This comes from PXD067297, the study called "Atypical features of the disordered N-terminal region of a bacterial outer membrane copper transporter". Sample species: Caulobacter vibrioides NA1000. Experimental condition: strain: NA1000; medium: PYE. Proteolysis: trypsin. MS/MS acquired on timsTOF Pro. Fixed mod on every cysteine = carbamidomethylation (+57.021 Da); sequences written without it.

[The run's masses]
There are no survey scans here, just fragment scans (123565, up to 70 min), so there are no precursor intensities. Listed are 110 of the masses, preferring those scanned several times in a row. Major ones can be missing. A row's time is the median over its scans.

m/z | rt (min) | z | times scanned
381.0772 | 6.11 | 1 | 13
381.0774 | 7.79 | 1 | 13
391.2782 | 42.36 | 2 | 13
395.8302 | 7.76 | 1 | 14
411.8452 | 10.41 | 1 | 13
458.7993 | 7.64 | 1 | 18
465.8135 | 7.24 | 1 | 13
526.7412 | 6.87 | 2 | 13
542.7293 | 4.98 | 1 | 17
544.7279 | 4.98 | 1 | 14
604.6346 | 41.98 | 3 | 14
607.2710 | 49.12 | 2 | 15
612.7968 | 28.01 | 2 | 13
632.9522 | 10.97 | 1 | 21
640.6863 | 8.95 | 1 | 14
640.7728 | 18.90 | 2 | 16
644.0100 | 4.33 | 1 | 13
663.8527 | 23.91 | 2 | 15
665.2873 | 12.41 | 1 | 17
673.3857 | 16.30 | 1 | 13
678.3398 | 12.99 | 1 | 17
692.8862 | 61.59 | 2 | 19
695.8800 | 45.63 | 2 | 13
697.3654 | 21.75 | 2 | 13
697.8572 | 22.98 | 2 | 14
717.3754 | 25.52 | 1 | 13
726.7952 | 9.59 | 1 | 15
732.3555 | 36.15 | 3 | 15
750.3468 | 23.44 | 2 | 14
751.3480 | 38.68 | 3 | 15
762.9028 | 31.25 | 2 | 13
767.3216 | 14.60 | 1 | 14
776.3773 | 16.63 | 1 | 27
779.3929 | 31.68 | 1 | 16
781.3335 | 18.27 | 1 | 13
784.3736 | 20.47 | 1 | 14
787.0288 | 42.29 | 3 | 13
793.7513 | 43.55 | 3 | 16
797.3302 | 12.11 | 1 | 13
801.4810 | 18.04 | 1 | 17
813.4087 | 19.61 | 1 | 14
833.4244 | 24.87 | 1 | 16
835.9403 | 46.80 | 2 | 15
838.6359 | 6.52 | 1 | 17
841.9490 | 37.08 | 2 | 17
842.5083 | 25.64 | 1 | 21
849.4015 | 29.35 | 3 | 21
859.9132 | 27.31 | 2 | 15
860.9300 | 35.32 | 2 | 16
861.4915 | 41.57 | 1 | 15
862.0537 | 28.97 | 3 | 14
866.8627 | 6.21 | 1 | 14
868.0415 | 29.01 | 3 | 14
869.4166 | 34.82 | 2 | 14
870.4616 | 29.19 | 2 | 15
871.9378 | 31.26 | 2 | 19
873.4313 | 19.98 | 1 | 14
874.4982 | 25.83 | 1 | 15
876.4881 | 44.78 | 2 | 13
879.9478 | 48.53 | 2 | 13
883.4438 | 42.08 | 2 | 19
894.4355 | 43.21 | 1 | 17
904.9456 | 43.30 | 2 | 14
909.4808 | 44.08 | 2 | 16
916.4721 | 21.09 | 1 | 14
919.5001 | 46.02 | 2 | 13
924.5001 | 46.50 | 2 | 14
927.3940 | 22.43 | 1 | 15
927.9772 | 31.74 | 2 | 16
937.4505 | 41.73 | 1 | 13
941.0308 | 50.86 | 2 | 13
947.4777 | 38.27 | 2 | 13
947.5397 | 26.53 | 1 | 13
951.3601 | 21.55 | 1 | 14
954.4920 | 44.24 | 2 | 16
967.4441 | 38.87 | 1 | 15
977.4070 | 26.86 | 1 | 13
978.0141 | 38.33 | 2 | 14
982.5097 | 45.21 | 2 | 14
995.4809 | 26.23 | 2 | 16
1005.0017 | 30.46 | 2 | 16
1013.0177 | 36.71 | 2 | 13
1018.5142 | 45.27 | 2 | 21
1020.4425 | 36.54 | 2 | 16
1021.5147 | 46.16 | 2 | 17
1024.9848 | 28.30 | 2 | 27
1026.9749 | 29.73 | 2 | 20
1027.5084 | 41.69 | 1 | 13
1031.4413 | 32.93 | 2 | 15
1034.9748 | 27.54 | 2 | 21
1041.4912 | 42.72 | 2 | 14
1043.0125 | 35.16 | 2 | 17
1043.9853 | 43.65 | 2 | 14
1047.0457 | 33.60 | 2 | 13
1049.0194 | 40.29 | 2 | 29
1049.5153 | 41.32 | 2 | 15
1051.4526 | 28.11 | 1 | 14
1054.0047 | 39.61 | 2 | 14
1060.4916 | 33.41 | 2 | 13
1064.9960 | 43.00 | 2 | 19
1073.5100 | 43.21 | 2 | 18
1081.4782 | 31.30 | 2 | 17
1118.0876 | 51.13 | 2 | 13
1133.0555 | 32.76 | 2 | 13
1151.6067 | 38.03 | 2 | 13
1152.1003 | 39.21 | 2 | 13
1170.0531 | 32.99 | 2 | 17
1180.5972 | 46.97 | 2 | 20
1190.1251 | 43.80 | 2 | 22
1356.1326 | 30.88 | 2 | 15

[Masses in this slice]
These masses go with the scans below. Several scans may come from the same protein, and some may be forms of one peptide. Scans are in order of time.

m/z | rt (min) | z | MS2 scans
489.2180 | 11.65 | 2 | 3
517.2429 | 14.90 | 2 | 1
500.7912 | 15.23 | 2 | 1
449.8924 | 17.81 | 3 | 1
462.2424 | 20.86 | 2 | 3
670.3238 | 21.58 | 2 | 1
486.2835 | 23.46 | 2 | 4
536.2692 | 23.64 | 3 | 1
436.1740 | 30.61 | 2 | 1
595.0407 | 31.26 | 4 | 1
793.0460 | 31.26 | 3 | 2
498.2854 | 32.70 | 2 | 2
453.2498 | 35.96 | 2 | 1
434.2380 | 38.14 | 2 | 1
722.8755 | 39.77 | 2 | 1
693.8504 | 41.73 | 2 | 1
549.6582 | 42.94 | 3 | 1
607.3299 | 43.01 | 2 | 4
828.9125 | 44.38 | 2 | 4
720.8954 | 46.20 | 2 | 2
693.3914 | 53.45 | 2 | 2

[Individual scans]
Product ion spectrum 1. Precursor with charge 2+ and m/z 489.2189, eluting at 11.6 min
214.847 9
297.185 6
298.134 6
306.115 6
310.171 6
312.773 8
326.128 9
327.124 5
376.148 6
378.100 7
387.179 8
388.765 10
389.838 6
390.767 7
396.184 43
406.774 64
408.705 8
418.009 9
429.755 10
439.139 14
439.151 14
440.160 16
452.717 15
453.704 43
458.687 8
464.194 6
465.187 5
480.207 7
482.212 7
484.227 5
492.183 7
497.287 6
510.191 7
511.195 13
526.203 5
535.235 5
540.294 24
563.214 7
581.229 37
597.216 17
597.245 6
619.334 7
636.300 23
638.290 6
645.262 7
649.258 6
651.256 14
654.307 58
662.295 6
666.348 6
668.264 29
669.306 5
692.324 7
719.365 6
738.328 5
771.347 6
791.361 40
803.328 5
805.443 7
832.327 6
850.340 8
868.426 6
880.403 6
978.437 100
Top candidate: ADHDAASYK
Assignment confidence: confident
From: Glucose-6-phosphate 1-dehydrogenase (zwf, A0A0H3C940)
Peaks accounted for:
* 306.115 = b3-H2O
* 310.171 = y2
* 387.179 = y7-H2O++
* 396.184 = y7++
* 439.151 = b4
* 453.704 = y8++
* 480.207 = parent-H2O++
* 492.183 = b5-H2O
* 510.191 = b5
* 563.214 = b6-H2O
* 581.229 = b6
* 636.300 = y6-H2O
* 654.307 = y6
* 668.264 = b7
* 791.361 = y7

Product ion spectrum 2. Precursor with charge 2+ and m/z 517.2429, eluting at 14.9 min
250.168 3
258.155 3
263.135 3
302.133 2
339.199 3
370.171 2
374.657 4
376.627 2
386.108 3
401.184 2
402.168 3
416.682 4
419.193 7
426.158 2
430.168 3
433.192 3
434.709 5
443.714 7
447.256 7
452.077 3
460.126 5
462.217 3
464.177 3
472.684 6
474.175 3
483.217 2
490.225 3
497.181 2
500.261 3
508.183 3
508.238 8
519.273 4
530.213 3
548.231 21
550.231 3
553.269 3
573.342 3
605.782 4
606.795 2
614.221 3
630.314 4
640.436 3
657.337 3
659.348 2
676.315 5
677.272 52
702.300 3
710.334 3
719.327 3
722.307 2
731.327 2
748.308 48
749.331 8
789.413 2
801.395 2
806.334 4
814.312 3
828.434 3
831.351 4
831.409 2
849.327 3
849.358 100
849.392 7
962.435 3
Top candidate: AITAEERDE
Assignment confidence: confident
From: Multimodular transpeptidase-transglycosylase PbpX (pbpX, A0A0H3C6C5)
Peaks accounted for:
* 302.133 = internal TAE
* 339.199 = b4-H2O
* 374.657 = y6++
* 401.184 = y3-H2O
* 402.168 = y3-NH3
* 419.193 = y3
* 434.709 = b8-H2O++
* 443.714 = b8++
* 508.238 = parent-H2O++
* 530.213 = y4-H2O
* 548.231 = y4
* 677.272 = y5
* 748.308 = y6
* 831.351 = y7-H2O
* 849.358 = y7
* 962.435 = y8

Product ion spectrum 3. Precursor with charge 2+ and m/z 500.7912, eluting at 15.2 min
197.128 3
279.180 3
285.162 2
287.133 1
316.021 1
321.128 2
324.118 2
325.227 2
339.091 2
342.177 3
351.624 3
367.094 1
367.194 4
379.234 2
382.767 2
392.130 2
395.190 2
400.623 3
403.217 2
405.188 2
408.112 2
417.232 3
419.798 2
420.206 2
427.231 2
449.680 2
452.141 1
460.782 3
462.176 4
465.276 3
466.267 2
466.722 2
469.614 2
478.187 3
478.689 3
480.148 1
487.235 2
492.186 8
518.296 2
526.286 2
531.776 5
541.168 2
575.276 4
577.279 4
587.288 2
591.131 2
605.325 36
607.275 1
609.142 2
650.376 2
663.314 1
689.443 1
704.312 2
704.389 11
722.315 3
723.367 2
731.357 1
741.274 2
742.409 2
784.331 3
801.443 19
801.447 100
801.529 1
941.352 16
Top candidate: AKPVSTIER
Assignment confidence: confident
From: GumN superfamily protein (CCNA_03815, A0A0H3CEF6)
Peaks accounted for:
* 197.128 = internal PV
* 279.180 = b3-H2O
* 287.133 = y2-NH3
* 379.234 = b4-NH3
* 465.276 = y8++
* 466.267 = b5-NH3
* 518.296 = y4
* 605.325 = y5
* 704.389 = y6
* 801.447 = y7

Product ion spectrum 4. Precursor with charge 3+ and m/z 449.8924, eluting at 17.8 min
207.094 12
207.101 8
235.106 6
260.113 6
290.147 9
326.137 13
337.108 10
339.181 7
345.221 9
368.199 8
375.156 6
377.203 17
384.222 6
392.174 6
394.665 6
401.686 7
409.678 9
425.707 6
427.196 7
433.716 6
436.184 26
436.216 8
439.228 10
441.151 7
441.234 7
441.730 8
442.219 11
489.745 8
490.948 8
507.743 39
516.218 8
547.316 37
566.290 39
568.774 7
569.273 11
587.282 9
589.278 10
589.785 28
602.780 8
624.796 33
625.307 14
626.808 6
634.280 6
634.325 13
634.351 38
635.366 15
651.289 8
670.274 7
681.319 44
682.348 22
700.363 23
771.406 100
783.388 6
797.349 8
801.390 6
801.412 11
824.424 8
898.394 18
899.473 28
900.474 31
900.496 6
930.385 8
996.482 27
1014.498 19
Top candidate: VAYDGAHSTTIGR
Assignment confidence: confident
From: GumN superfamily protein (CCNA_03815, A0A0H3CEF6)
Peaks accounted for:
* 235.106 = internal AY
* 345.221 = y3
* 377.203 = y7-H2O++
* 392.174 = b8-H2O++
* 441.234 = y9-H2O++
* 441.730 = y9-NH3++
* 507.743 = y10++
* 547.316 = y5
* 587.282 = b12++
* 589.278 = y11++
* 624.796 = y12++
* 634.351 = y6
* 771.406 = y7
* 824.424 = y8-H2O
* 899.473 = y9
* 900.474 = y9 isotope
* 996.482 = y10-H2O
* 1014.498 = y10

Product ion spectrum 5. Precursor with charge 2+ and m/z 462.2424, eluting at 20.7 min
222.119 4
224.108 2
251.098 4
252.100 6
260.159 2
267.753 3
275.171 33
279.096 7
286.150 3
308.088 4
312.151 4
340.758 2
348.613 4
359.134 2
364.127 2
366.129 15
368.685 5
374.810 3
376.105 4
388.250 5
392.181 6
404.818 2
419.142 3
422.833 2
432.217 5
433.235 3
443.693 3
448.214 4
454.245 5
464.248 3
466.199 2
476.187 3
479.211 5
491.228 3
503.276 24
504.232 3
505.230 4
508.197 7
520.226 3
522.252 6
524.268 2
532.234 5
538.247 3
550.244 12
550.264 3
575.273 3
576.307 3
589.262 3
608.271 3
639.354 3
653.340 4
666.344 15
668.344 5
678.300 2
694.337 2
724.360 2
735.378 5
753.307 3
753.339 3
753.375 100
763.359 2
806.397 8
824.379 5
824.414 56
Top candidate: VASYDIAGK
Assignment confidence: confident
From: Multimodular transpeptidase-transglycosylase PbpX (pbpX, A0A0H3C6C5)
Peaks accounted for:
* 275.171 = y3
* 279.096 = internal YD
* 366.129 = internal SYD
* 388.250 = y4
* 392.181 = internal YDI
* 479.211 = internal SYDI
* 503.276 = y5
* 666.344 = y6
* 753.375 = y7
* 806.397 = y8-H2O
* 824.414 = y8

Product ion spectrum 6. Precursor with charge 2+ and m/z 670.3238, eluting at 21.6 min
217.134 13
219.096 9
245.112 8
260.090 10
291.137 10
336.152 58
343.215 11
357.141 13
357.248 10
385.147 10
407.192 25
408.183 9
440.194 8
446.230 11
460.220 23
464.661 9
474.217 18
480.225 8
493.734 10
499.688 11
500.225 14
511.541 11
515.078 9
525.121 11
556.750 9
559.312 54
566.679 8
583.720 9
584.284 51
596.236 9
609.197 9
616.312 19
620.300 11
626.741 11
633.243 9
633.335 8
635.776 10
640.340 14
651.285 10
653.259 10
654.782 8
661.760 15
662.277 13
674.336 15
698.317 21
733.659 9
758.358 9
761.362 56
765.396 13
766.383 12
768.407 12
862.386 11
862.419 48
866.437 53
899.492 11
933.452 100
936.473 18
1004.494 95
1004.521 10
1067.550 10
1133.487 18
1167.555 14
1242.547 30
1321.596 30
Top candidate: TAYAATSDSDPIK
Assignment confidence: confident
From: Chitooligosaccharide deacetylase (CCNA_01180, A0A0H3C7H9)
Peaks accounted for:
* 336.152 = b3
* 357.248 = y3
* 407.192 = b4
* 460.220 = b5-H2O
* 493.734 = y10-H2O++
* 559.312 = y5
* 584.284 = y11++
* 674.336 = y6
* 761.362 = y7
* 862.419 = y8
* 933.452 = y9
* 1004.494 = y10
* 1167.555 = y11

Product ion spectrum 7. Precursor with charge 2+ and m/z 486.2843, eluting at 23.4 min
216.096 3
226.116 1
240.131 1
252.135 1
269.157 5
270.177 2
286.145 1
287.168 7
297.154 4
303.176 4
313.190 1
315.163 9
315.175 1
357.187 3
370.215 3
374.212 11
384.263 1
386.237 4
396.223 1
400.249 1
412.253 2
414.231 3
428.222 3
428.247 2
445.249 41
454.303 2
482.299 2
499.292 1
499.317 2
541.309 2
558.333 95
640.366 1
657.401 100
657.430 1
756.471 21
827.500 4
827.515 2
Top candidate: not identified

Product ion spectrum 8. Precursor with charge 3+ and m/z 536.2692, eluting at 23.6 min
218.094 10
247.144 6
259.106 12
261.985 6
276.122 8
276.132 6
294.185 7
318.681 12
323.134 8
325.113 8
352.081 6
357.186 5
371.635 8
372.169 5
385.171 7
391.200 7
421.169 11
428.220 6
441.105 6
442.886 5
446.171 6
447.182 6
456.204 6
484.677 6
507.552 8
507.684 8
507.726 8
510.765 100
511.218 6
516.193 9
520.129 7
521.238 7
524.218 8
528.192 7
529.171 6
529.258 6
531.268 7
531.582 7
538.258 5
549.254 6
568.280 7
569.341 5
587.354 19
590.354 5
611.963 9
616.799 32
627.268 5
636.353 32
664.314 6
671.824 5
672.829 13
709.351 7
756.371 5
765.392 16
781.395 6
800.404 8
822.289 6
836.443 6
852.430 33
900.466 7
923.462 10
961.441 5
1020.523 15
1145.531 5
Top candidate: VFQPDPASEPNIHR
Assignment confidence: confident
From: DnaJ-like protein djlA (CCNA_02218, A0A0H3C8I2)
Peaks accounted for:
* 247.144 = b2
* 276.132 = internal FQ
* 318.681 = y5++
* 357.186 = b3-H2O
* 385.171 = internal PASE
* 510.765 = y9++
* 568.280 = y10++
* 616.799 = y11++
* 636.353 = y5
* 671.824 = y12-H2O++
* 765.392 = y6
* 852.430 = y7
* 923.462 = y8
* 1020.523 = y9

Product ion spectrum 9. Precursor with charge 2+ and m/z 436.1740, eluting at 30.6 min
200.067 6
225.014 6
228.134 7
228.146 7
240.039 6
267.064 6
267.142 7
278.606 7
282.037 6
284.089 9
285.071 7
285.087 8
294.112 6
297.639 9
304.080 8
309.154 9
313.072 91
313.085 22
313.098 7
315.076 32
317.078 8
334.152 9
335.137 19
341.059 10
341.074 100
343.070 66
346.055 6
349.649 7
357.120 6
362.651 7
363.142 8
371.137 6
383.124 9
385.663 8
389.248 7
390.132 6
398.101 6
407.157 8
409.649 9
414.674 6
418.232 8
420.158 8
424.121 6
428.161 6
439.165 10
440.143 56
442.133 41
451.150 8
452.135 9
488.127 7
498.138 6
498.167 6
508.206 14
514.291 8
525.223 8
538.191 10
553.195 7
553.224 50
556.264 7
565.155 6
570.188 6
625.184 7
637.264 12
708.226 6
Top candidate: not identified

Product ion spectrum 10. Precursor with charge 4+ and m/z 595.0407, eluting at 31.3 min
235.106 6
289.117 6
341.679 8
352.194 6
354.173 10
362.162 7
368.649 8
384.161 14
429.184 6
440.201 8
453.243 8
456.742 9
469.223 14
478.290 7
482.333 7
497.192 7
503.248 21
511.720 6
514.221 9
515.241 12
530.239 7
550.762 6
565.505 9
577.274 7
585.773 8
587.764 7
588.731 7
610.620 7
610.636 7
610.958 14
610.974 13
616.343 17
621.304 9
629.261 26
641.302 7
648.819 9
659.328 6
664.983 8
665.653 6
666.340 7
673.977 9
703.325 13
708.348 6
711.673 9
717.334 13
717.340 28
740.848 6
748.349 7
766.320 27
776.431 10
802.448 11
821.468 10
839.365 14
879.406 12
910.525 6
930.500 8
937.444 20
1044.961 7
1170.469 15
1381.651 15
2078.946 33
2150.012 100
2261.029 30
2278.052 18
Top candidate: VQASYYRPGDFLTLHDDSHR
Assignment confidence: fairly confident
From: Prolyl 4-hydroxylase, alpha subunit (CCNA_02912, A0A0H3CBT9)
Peaks accounted for:
* 352.194 = internal TLH
* 440.201 = y7++
* 503.248 = b9-NH3++
* 629.261 = y5
* 717.340 = y18+++
* 766.320 = y6
* 879.406 = y7
* 2078.946 = y17
* 2150.012 = y18
* 2261.029 = y19-NH3
* 2278.052 = y19

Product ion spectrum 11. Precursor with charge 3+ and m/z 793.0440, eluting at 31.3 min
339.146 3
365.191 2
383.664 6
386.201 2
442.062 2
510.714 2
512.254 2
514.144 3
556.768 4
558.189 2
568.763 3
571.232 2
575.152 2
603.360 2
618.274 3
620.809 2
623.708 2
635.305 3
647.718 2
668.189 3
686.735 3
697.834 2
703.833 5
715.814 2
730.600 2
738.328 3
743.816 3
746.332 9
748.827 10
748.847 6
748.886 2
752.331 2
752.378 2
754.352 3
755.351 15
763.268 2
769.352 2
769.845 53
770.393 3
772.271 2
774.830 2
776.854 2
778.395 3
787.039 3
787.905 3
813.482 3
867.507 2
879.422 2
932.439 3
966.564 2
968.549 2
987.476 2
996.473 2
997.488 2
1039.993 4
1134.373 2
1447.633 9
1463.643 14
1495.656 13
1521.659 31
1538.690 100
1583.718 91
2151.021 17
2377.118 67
Top candidate: VQASYYRPGDFLTLHDDSHR
Assignment confidence: fairly confident
From: Prolyl 4-hydroxylase, alpha subunit (CCNA_02912, A0A0H3CBT9)
Peaks accounted for:
* 383.664 = y6++
* 386.201 = b4
* 620.809 = y10++
* 697.834 = y12-H2O++
* 755.351 = y13++
* 787.039 = parent-H2O+++
* 879.422 = y7
* 932.439 = b16++
* 987.476 = y16-H2O++
* 996.473 = y16++
* 1039.993 = y17++
* 2377.118 = parent

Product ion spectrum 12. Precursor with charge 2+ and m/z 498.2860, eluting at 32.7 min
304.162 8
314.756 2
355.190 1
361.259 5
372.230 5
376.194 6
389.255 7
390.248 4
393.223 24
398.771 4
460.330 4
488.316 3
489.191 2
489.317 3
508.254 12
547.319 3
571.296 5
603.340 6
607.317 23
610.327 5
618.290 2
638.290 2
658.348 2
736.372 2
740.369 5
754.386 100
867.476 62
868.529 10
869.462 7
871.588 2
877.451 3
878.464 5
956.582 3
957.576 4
Top candidate: KLFVDAFR
Assignment confidence: confident
From: Glucose-6-phosphate 1-dehydrogenase (zwf, A0A0H3C940)
Peaks accounted for:
* 304.162 = y5++
* 361.259 = a3
* 372.230 = b3-NH3
* 376.194 = y3-NH3
* 389.255 = b3
* 393.223 = y3
* 460.330 = a4
* 488.316 = b4
* 508.254 = y4
* 603.340 = b5
* 607.317 = y5
* 736.372 = y6-H2O
* 754.386 = y6
* 867.476 = y7

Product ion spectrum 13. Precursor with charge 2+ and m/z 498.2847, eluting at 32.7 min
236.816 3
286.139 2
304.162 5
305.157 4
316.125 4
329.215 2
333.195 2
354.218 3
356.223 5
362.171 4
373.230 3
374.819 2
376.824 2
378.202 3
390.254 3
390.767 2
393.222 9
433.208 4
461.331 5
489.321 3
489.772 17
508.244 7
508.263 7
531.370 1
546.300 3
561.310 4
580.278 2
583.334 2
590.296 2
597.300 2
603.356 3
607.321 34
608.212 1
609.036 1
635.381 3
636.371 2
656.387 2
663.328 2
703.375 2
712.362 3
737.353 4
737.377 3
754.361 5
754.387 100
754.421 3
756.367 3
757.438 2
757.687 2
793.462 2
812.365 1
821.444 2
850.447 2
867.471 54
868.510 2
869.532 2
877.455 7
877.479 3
Same precursor as scan 12 and at about the same time. Recurring here: that scan's y3, y4, y5, y5++, y6 and y7.
Top candidate: KLFVDAFR
Assignment confidence: confident
From: Glucose-6-phosphate 1-dehydrogenase (zwf, A0A0H3C940)
Peaks accounted for:
* 286.139 = internal VDA
* 304.162 = y5++
* 305.157 = y2-NH3
* 362.171 = internal FVD
* 393.222 = y3
* 433.208 = internal FVDA
* 489.772 = parent-NH3++
* 508.244 = y4
* 590.296 = y5-NH3
* 603.356 = b5
* 607.321 = y5
* 656.387 = b6-H2O
* 737.353 = y6-NH3
* 754.387 = y6
* 793.462 = a7
* 821.444 = b7
* 850.447 = y7-NH3
* 867.471 = y7

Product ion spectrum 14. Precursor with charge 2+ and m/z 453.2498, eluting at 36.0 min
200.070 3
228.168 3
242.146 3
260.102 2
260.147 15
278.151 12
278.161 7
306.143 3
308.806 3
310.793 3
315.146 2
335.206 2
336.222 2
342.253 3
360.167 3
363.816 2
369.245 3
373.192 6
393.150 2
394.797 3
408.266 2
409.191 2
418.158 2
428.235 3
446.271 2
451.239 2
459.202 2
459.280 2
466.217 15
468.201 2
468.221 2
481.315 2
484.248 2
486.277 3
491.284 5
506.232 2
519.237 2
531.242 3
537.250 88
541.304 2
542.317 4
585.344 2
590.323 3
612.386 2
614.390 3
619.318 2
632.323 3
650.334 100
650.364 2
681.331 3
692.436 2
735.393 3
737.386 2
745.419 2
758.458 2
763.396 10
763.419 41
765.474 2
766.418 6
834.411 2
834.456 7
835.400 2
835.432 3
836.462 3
Top candidate: AALLAGMMK
Assignment confidence: confident
From: Multimodular transpeptidase-transglycosylase PbpX (pbpX, A0A0H3C6C5)
Peaks accounted for:
* 228.168 = a3
* 278.151 = y2
* 369.245 = b4
* 373.192 = internal LAGM
* 409.191 = y3
* 466.217 = y4
* 537.250 = y5
* 650.334 = y6
* 763.419 = y7
* 834.456 = y8

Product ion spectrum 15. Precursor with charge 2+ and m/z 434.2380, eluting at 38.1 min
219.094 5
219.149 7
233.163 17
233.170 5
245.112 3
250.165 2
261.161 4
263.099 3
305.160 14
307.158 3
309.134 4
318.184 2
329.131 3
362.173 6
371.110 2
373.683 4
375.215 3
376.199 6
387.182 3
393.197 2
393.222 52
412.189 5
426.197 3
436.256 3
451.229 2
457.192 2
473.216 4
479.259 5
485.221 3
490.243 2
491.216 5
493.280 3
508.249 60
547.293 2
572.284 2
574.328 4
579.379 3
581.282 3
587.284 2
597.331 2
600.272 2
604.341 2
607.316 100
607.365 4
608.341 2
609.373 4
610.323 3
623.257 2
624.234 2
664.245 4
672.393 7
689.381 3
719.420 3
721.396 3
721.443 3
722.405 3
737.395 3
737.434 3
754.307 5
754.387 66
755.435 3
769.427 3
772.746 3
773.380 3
Against scan 13, the neutral mass is about 128.09 Da lighter. Shared peaks include that scan's y3, y4, y5 and y6.
Top candidate: LFVDAFR
Assignment confidence: confident
From: Glucose-6-phosphate 1-dehydrogenase (zwf, A0A0H3C940)
Peaks accounted for:
* 233.163 = a2
* 261.161 = b2
* 305.160 = y2-NH3
* 375.215 = y3-H2O
* 376.199 = y3-NH3
* 393.222 = y3
* 490.243 = y4-H2O
* 508.249 = y4
* 607.316 = y5
* 754.387 = y6

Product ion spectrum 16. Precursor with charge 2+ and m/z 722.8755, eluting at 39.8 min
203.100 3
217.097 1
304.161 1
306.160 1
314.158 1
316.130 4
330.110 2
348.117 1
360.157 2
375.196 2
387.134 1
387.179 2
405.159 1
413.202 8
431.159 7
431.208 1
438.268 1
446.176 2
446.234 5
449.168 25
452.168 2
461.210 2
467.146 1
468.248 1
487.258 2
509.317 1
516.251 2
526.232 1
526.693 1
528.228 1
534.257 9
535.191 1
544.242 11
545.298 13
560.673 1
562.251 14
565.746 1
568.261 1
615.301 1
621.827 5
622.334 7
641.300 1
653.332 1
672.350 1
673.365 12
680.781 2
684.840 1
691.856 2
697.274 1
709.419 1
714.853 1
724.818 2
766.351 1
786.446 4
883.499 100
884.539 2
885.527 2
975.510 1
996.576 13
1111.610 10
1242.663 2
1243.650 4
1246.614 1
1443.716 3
Top candidate: TTMDLPIQVAAER
Assignment confidence: confident
From: Multimodular transpeptidase-transglycosylase PbpX (pbpX, A0A0H3C6C5)
Peaks accounted for:
* 203.100 = b2
* 304.161 = y2
* 316.130 = b3-H2O
* 360.157 = internal MDL
* 375.196 = y3
* 431.159 = b4-H2O
* 438.268 = internal PIQV
* 446.234 = y4
* 449.168 = b4
* 534.257 = a5
* 544.242 = b5-H2O
* 545.298 = y5
* 562.251 = b5
* 621.827 = y11++
* 622.334 = y11++ isotope
* 641.300 = b6-H2O
* 672.350 = y12++
* 673.365 = y6
* 786.446 = y7
* 883.499 = y8
* 996.576 = y9
* 1111.610 = y10
* 1242.663 = y11

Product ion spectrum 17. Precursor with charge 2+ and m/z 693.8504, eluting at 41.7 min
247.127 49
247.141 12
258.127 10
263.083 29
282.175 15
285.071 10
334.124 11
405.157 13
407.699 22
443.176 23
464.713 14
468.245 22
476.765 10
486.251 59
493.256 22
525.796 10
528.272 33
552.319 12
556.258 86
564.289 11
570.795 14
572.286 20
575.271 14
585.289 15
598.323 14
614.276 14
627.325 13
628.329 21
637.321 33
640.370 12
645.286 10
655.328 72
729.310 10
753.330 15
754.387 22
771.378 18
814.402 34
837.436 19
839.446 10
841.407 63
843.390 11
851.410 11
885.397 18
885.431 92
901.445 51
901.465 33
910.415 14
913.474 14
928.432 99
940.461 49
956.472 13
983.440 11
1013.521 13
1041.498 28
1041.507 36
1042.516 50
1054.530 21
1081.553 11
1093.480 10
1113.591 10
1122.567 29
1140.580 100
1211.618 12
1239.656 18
Top candidate: SLVGEPTEDLVVE
Assignment confidence: fairly confident
From: Multimodular transpeptidase-transglycosylase PbpX (pbpX, A0A0H3C6C5)
Peaks accounted for:
* 247.127 = y2
* 443.176 = internal PTED
* 468.245 = b5-H2O
* 486.251 = b5
* 556.258 = internal PTEDL
* 655.328 = internal PTEDLV
* 901.445 = y8
* 910.415 = b9-H2O
* 928.432 = b9
* 1041.507 = b10
* 1122.567 = b11-H2O
* 1140.580 = b11
* 1239.656 = b12

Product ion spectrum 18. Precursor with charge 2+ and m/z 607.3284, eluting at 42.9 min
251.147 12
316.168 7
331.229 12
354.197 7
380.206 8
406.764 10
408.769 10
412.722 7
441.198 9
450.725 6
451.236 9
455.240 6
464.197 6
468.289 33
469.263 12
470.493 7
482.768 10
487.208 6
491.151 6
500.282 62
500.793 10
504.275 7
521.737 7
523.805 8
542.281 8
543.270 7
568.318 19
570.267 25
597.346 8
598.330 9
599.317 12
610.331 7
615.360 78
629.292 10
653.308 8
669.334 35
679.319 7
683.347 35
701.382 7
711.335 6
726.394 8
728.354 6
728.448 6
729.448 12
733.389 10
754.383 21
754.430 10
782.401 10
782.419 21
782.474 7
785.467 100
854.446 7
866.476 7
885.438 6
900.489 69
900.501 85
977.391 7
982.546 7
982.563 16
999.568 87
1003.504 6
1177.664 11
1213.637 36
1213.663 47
Top candidate: DVVDGLFHIAK
Assignment confidence: confident
From: DnaJ-like protein djlA (CCNA_02218, A0A0H3C8I2)
Peaks accounted for:
* 251.147 = internal HI
* 331.229 = y3
* 455.240 = internal GLFH
* 468.289 = y4
* 500.282 = y9++
* 598.330 = parent-H2O++
* 615.360 = y5
* 728.354 = b7-H2O
* 728.448 = y6
* 785.467 = y7
* 900.489 = y8
* 982.546 = y9-NH3
* 999.568 = y9

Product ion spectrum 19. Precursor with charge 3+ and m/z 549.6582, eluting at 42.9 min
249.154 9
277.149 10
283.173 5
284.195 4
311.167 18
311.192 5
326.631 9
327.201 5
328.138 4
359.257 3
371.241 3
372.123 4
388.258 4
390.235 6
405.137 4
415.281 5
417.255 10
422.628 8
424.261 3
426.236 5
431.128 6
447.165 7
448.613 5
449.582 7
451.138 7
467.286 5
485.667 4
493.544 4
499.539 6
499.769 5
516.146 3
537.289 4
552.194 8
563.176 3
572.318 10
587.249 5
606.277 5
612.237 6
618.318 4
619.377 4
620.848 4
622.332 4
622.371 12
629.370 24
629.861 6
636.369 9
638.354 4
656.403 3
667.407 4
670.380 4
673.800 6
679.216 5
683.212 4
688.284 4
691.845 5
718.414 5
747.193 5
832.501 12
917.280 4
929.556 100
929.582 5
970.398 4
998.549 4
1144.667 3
Top candidate: LYILGSAPPLPHQLK
Assignment confidence: confident
From: GumN superfamily protein (CCNA_03815, A0A0H3CEF6)
Peaks accounted for:
* 277.149 = b2
* 284.195 = internal ILG
* 388.258 = y3
* 390.235 = b3
* 620.848 = y12-NH3++
* 622.371 = y5
* 629.370 = y12++
* 718.414 = b7
* 832.501 = y7
* 929.556 = y8
* 1144.667 = y11

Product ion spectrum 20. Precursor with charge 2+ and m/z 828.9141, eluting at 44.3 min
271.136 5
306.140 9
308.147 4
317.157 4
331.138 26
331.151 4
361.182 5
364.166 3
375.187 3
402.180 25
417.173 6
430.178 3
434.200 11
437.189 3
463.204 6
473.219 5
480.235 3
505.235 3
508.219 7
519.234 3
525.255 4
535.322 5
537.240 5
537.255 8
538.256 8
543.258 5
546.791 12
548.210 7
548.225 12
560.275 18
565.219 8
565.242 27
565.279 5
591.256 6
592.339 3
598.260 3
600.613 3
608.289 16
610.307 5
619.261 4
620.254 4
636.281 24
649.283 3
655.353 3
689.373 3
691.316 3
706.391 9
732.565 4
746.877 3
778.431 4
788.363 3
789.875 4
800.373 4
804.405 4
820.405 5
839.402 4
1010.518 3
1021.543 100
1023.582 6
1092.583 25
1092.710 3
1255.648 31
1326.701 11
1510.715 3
Top candidate: MAQAYAPFANGGFLAK
Assignment confidence: confident
From: Multimodular transpeptidase-transglycosylase PbpX (pbpX, A0A0H3C6C5)
Peaks accounted for:
* 331.138 = b3
* 402.180 = b4
* 434.200 = internal AQAY
* 535.322 = y5
* 546.791 = y11++
* 548.225 = b5-NH3
* 565.242 = b5
* 592.339 = y6
* 608.289 = a6
* 619.261 = b6-NH3
* 636.281 = b6
* 706.391 = y7
* 820.405 = parent-NH3++
* 1021.543 = y10
* 1092.583 = y11
* 1255.648 = y12
* 1326.701 = y13
* 1510.715 = b15

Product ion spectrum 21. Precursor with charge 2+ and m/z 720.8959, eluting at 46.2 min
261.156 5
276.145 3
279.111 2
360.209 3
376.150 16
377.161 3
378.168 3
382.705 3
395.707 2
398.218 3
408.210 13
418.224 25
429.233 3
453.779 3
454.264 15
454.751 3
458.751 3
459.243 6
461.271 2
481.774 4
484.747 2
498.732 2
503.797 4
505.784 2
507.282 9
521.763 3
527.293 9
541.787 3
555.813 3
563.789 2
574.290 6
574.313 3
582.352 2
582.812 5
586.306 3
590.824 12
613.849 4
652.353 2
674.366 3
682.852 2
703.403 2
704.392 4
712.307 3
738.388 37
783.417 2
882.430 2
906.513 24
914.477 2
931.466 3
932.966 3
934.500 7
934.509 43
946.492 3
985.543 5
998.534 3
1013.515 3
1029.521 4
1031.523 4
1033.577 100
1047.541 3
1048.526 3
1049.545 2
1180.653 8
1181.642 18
Top candidate: AAIRDPNPVVFLE
Assignment confidence: confident
From: Pyruvate dehydrogenase E1 component subunit beta (CCNA_01800, A0A0H3C950)
Peaks accounted for:
* 408.210 = y3
* 418.224 = b8++
* 458.751 = b9-H2O++
* 459.243 = b9-NH3++
* 507.282 = y4
* 527.293 = b5
* 590.824 = b11++
* 703.403 = y6
* 738.388 = b7
* 906.513 = a9
* 934.509 = b9
* 1029.521 = y9
* 1033.577 = b10
* 1180.653 = b11

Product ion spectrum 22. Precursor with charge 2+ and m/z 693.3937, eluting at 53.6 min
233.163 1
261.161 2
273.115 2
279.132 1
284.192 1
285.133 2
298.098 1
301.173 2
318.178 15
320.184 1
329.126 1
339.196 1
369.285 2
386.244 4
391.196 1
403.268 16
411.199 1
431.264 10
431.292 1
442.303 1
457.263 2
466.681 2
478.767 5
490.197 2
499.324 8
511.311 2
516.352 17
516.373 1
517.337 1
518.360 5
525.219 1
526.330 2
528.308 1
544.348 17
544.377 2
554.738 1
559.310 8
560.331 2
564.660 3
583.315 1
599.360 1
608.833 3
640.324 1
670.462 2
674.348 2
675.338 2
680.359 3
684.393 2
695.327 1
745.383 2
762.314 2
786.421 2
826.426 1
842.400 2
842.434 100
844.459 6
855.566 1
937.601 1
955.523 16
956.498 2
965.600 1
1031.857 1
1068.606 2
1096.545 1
Top candidate: LGFLLPADGVLDR
Assignment confidence: confident
From: GumN superfamily protein (CCNA_03815, A0A0H3CEF6)
Peaks accounted for:
* 233.163 = internal FL-CO
* 261.161 = internal FL
* 273.115 = y2-NH3
* 318.178 = b3
* 403.268 = a4
* 431.264 = b4
* 516.352 = a5
* 526.330 = b5-H2O
* 544.348 = b5
* 559.310 = y5
* 674.348 = y6
* 684.393 = parent-H2O++
* 745.383 = y7
* 842.434 = y8
* 955.523 = y9
* 1068.606 = y10

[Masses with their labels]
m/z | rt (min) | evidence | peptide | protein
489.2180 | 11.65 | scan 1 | ADHDAASYK | zwf
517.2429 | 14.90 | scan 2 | AITAEERDE | pbpX
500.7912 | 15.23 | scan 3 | AKPVSTIER | GumN superfamily protein (A0A0H3CEF6)
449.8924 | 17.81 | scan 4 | VAYDGAHSTTIGR | GumN superfamily protein (A0A0H3CEF6)
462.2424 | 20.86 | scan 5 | VASYDIAGK | pbpX
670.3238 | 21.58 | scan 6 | TAYAATSDSDPIK | Chitooligosaccharide deacetylase (A0A0H3C7H9)
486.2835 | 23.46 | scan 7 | no label | -
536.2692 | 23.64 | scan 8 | VFQPDPASEPNIHR | DnaJ-like protein djlA (A0A0H3C8I2)
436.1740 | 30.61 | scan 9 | no label | -
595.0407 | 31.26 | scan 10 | VQASYYRPGDFLTLHDDSHR | Prolyl 4-hydroxylase, alpha subunit (A0A0H3CBT9)
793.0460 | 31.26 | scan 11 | VQASYYRPGDFLTLHDDSHR | Prolyl 4-hydroxylase, alpha subunit (A0A0H3CBT9)
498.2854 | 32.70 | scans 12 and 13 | KLFVDAFR | zwf
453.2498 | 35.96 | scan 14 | AALLAGMMK | pbpX
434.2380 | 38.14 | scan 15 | LFVDAFR | zwf
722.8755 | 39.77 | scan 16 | TTMDLPIQVAAER | pbpX
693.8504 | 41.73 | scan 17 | SLVGEPTEDLVVE | pbpX
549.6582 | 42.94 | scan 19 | LYILGSAPPLPHQLK | GumN superfamily protein (A0A0H3CEF6)
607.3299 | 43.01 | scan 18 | DVVDGLFHIAK | DnaJ-like protein djlA (A0A0H3C8I2)
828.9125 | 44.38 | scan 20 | MAQAYAPFANGGFLAK | pbpX
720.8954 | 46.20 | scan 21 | AAIRDPNPVVFLE | Pyruvate dehydrogenase E1 component subunit beta (A0A0H3C950)
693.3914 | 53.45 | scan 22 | LGFLLPADGVLDR | GumN superfamily protein (A0A0H3CEF6)

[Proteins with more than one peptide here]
- Scans 1, 12, 13 and 15: 3 peptides of Glucose-6-phosphate 1-dehydrogenase (zwf, A0A0H3C940). These scans cover residues 54-62 and 421-428 of its 487 residues.
- Scans 2, 5, 14, 16, 17 and 20: 6 peptides of Multimodular transpeptidase-transglycosylase PbpX (pbpX, A0A0H3C6C5). These scans cover residues 211-219, 249-257, 287-312, 467-482 and 537-545 of its 653 residues.
- Scans 3, 4, 19 and 22: 4 peptides of GumN superfamily protein (CCNA_03815, A0A0H3CEF6). These scans cover residues 61-75, 174-182, 225-237 and 297-309 of its 322 residues.
- Scans 8 and 18: 2 peptides of DnaJ-like protein djlA (CCNA_02218, A0A0H3C8I2). These scans cover residues 63-76 and 108-118 of its 231 residues.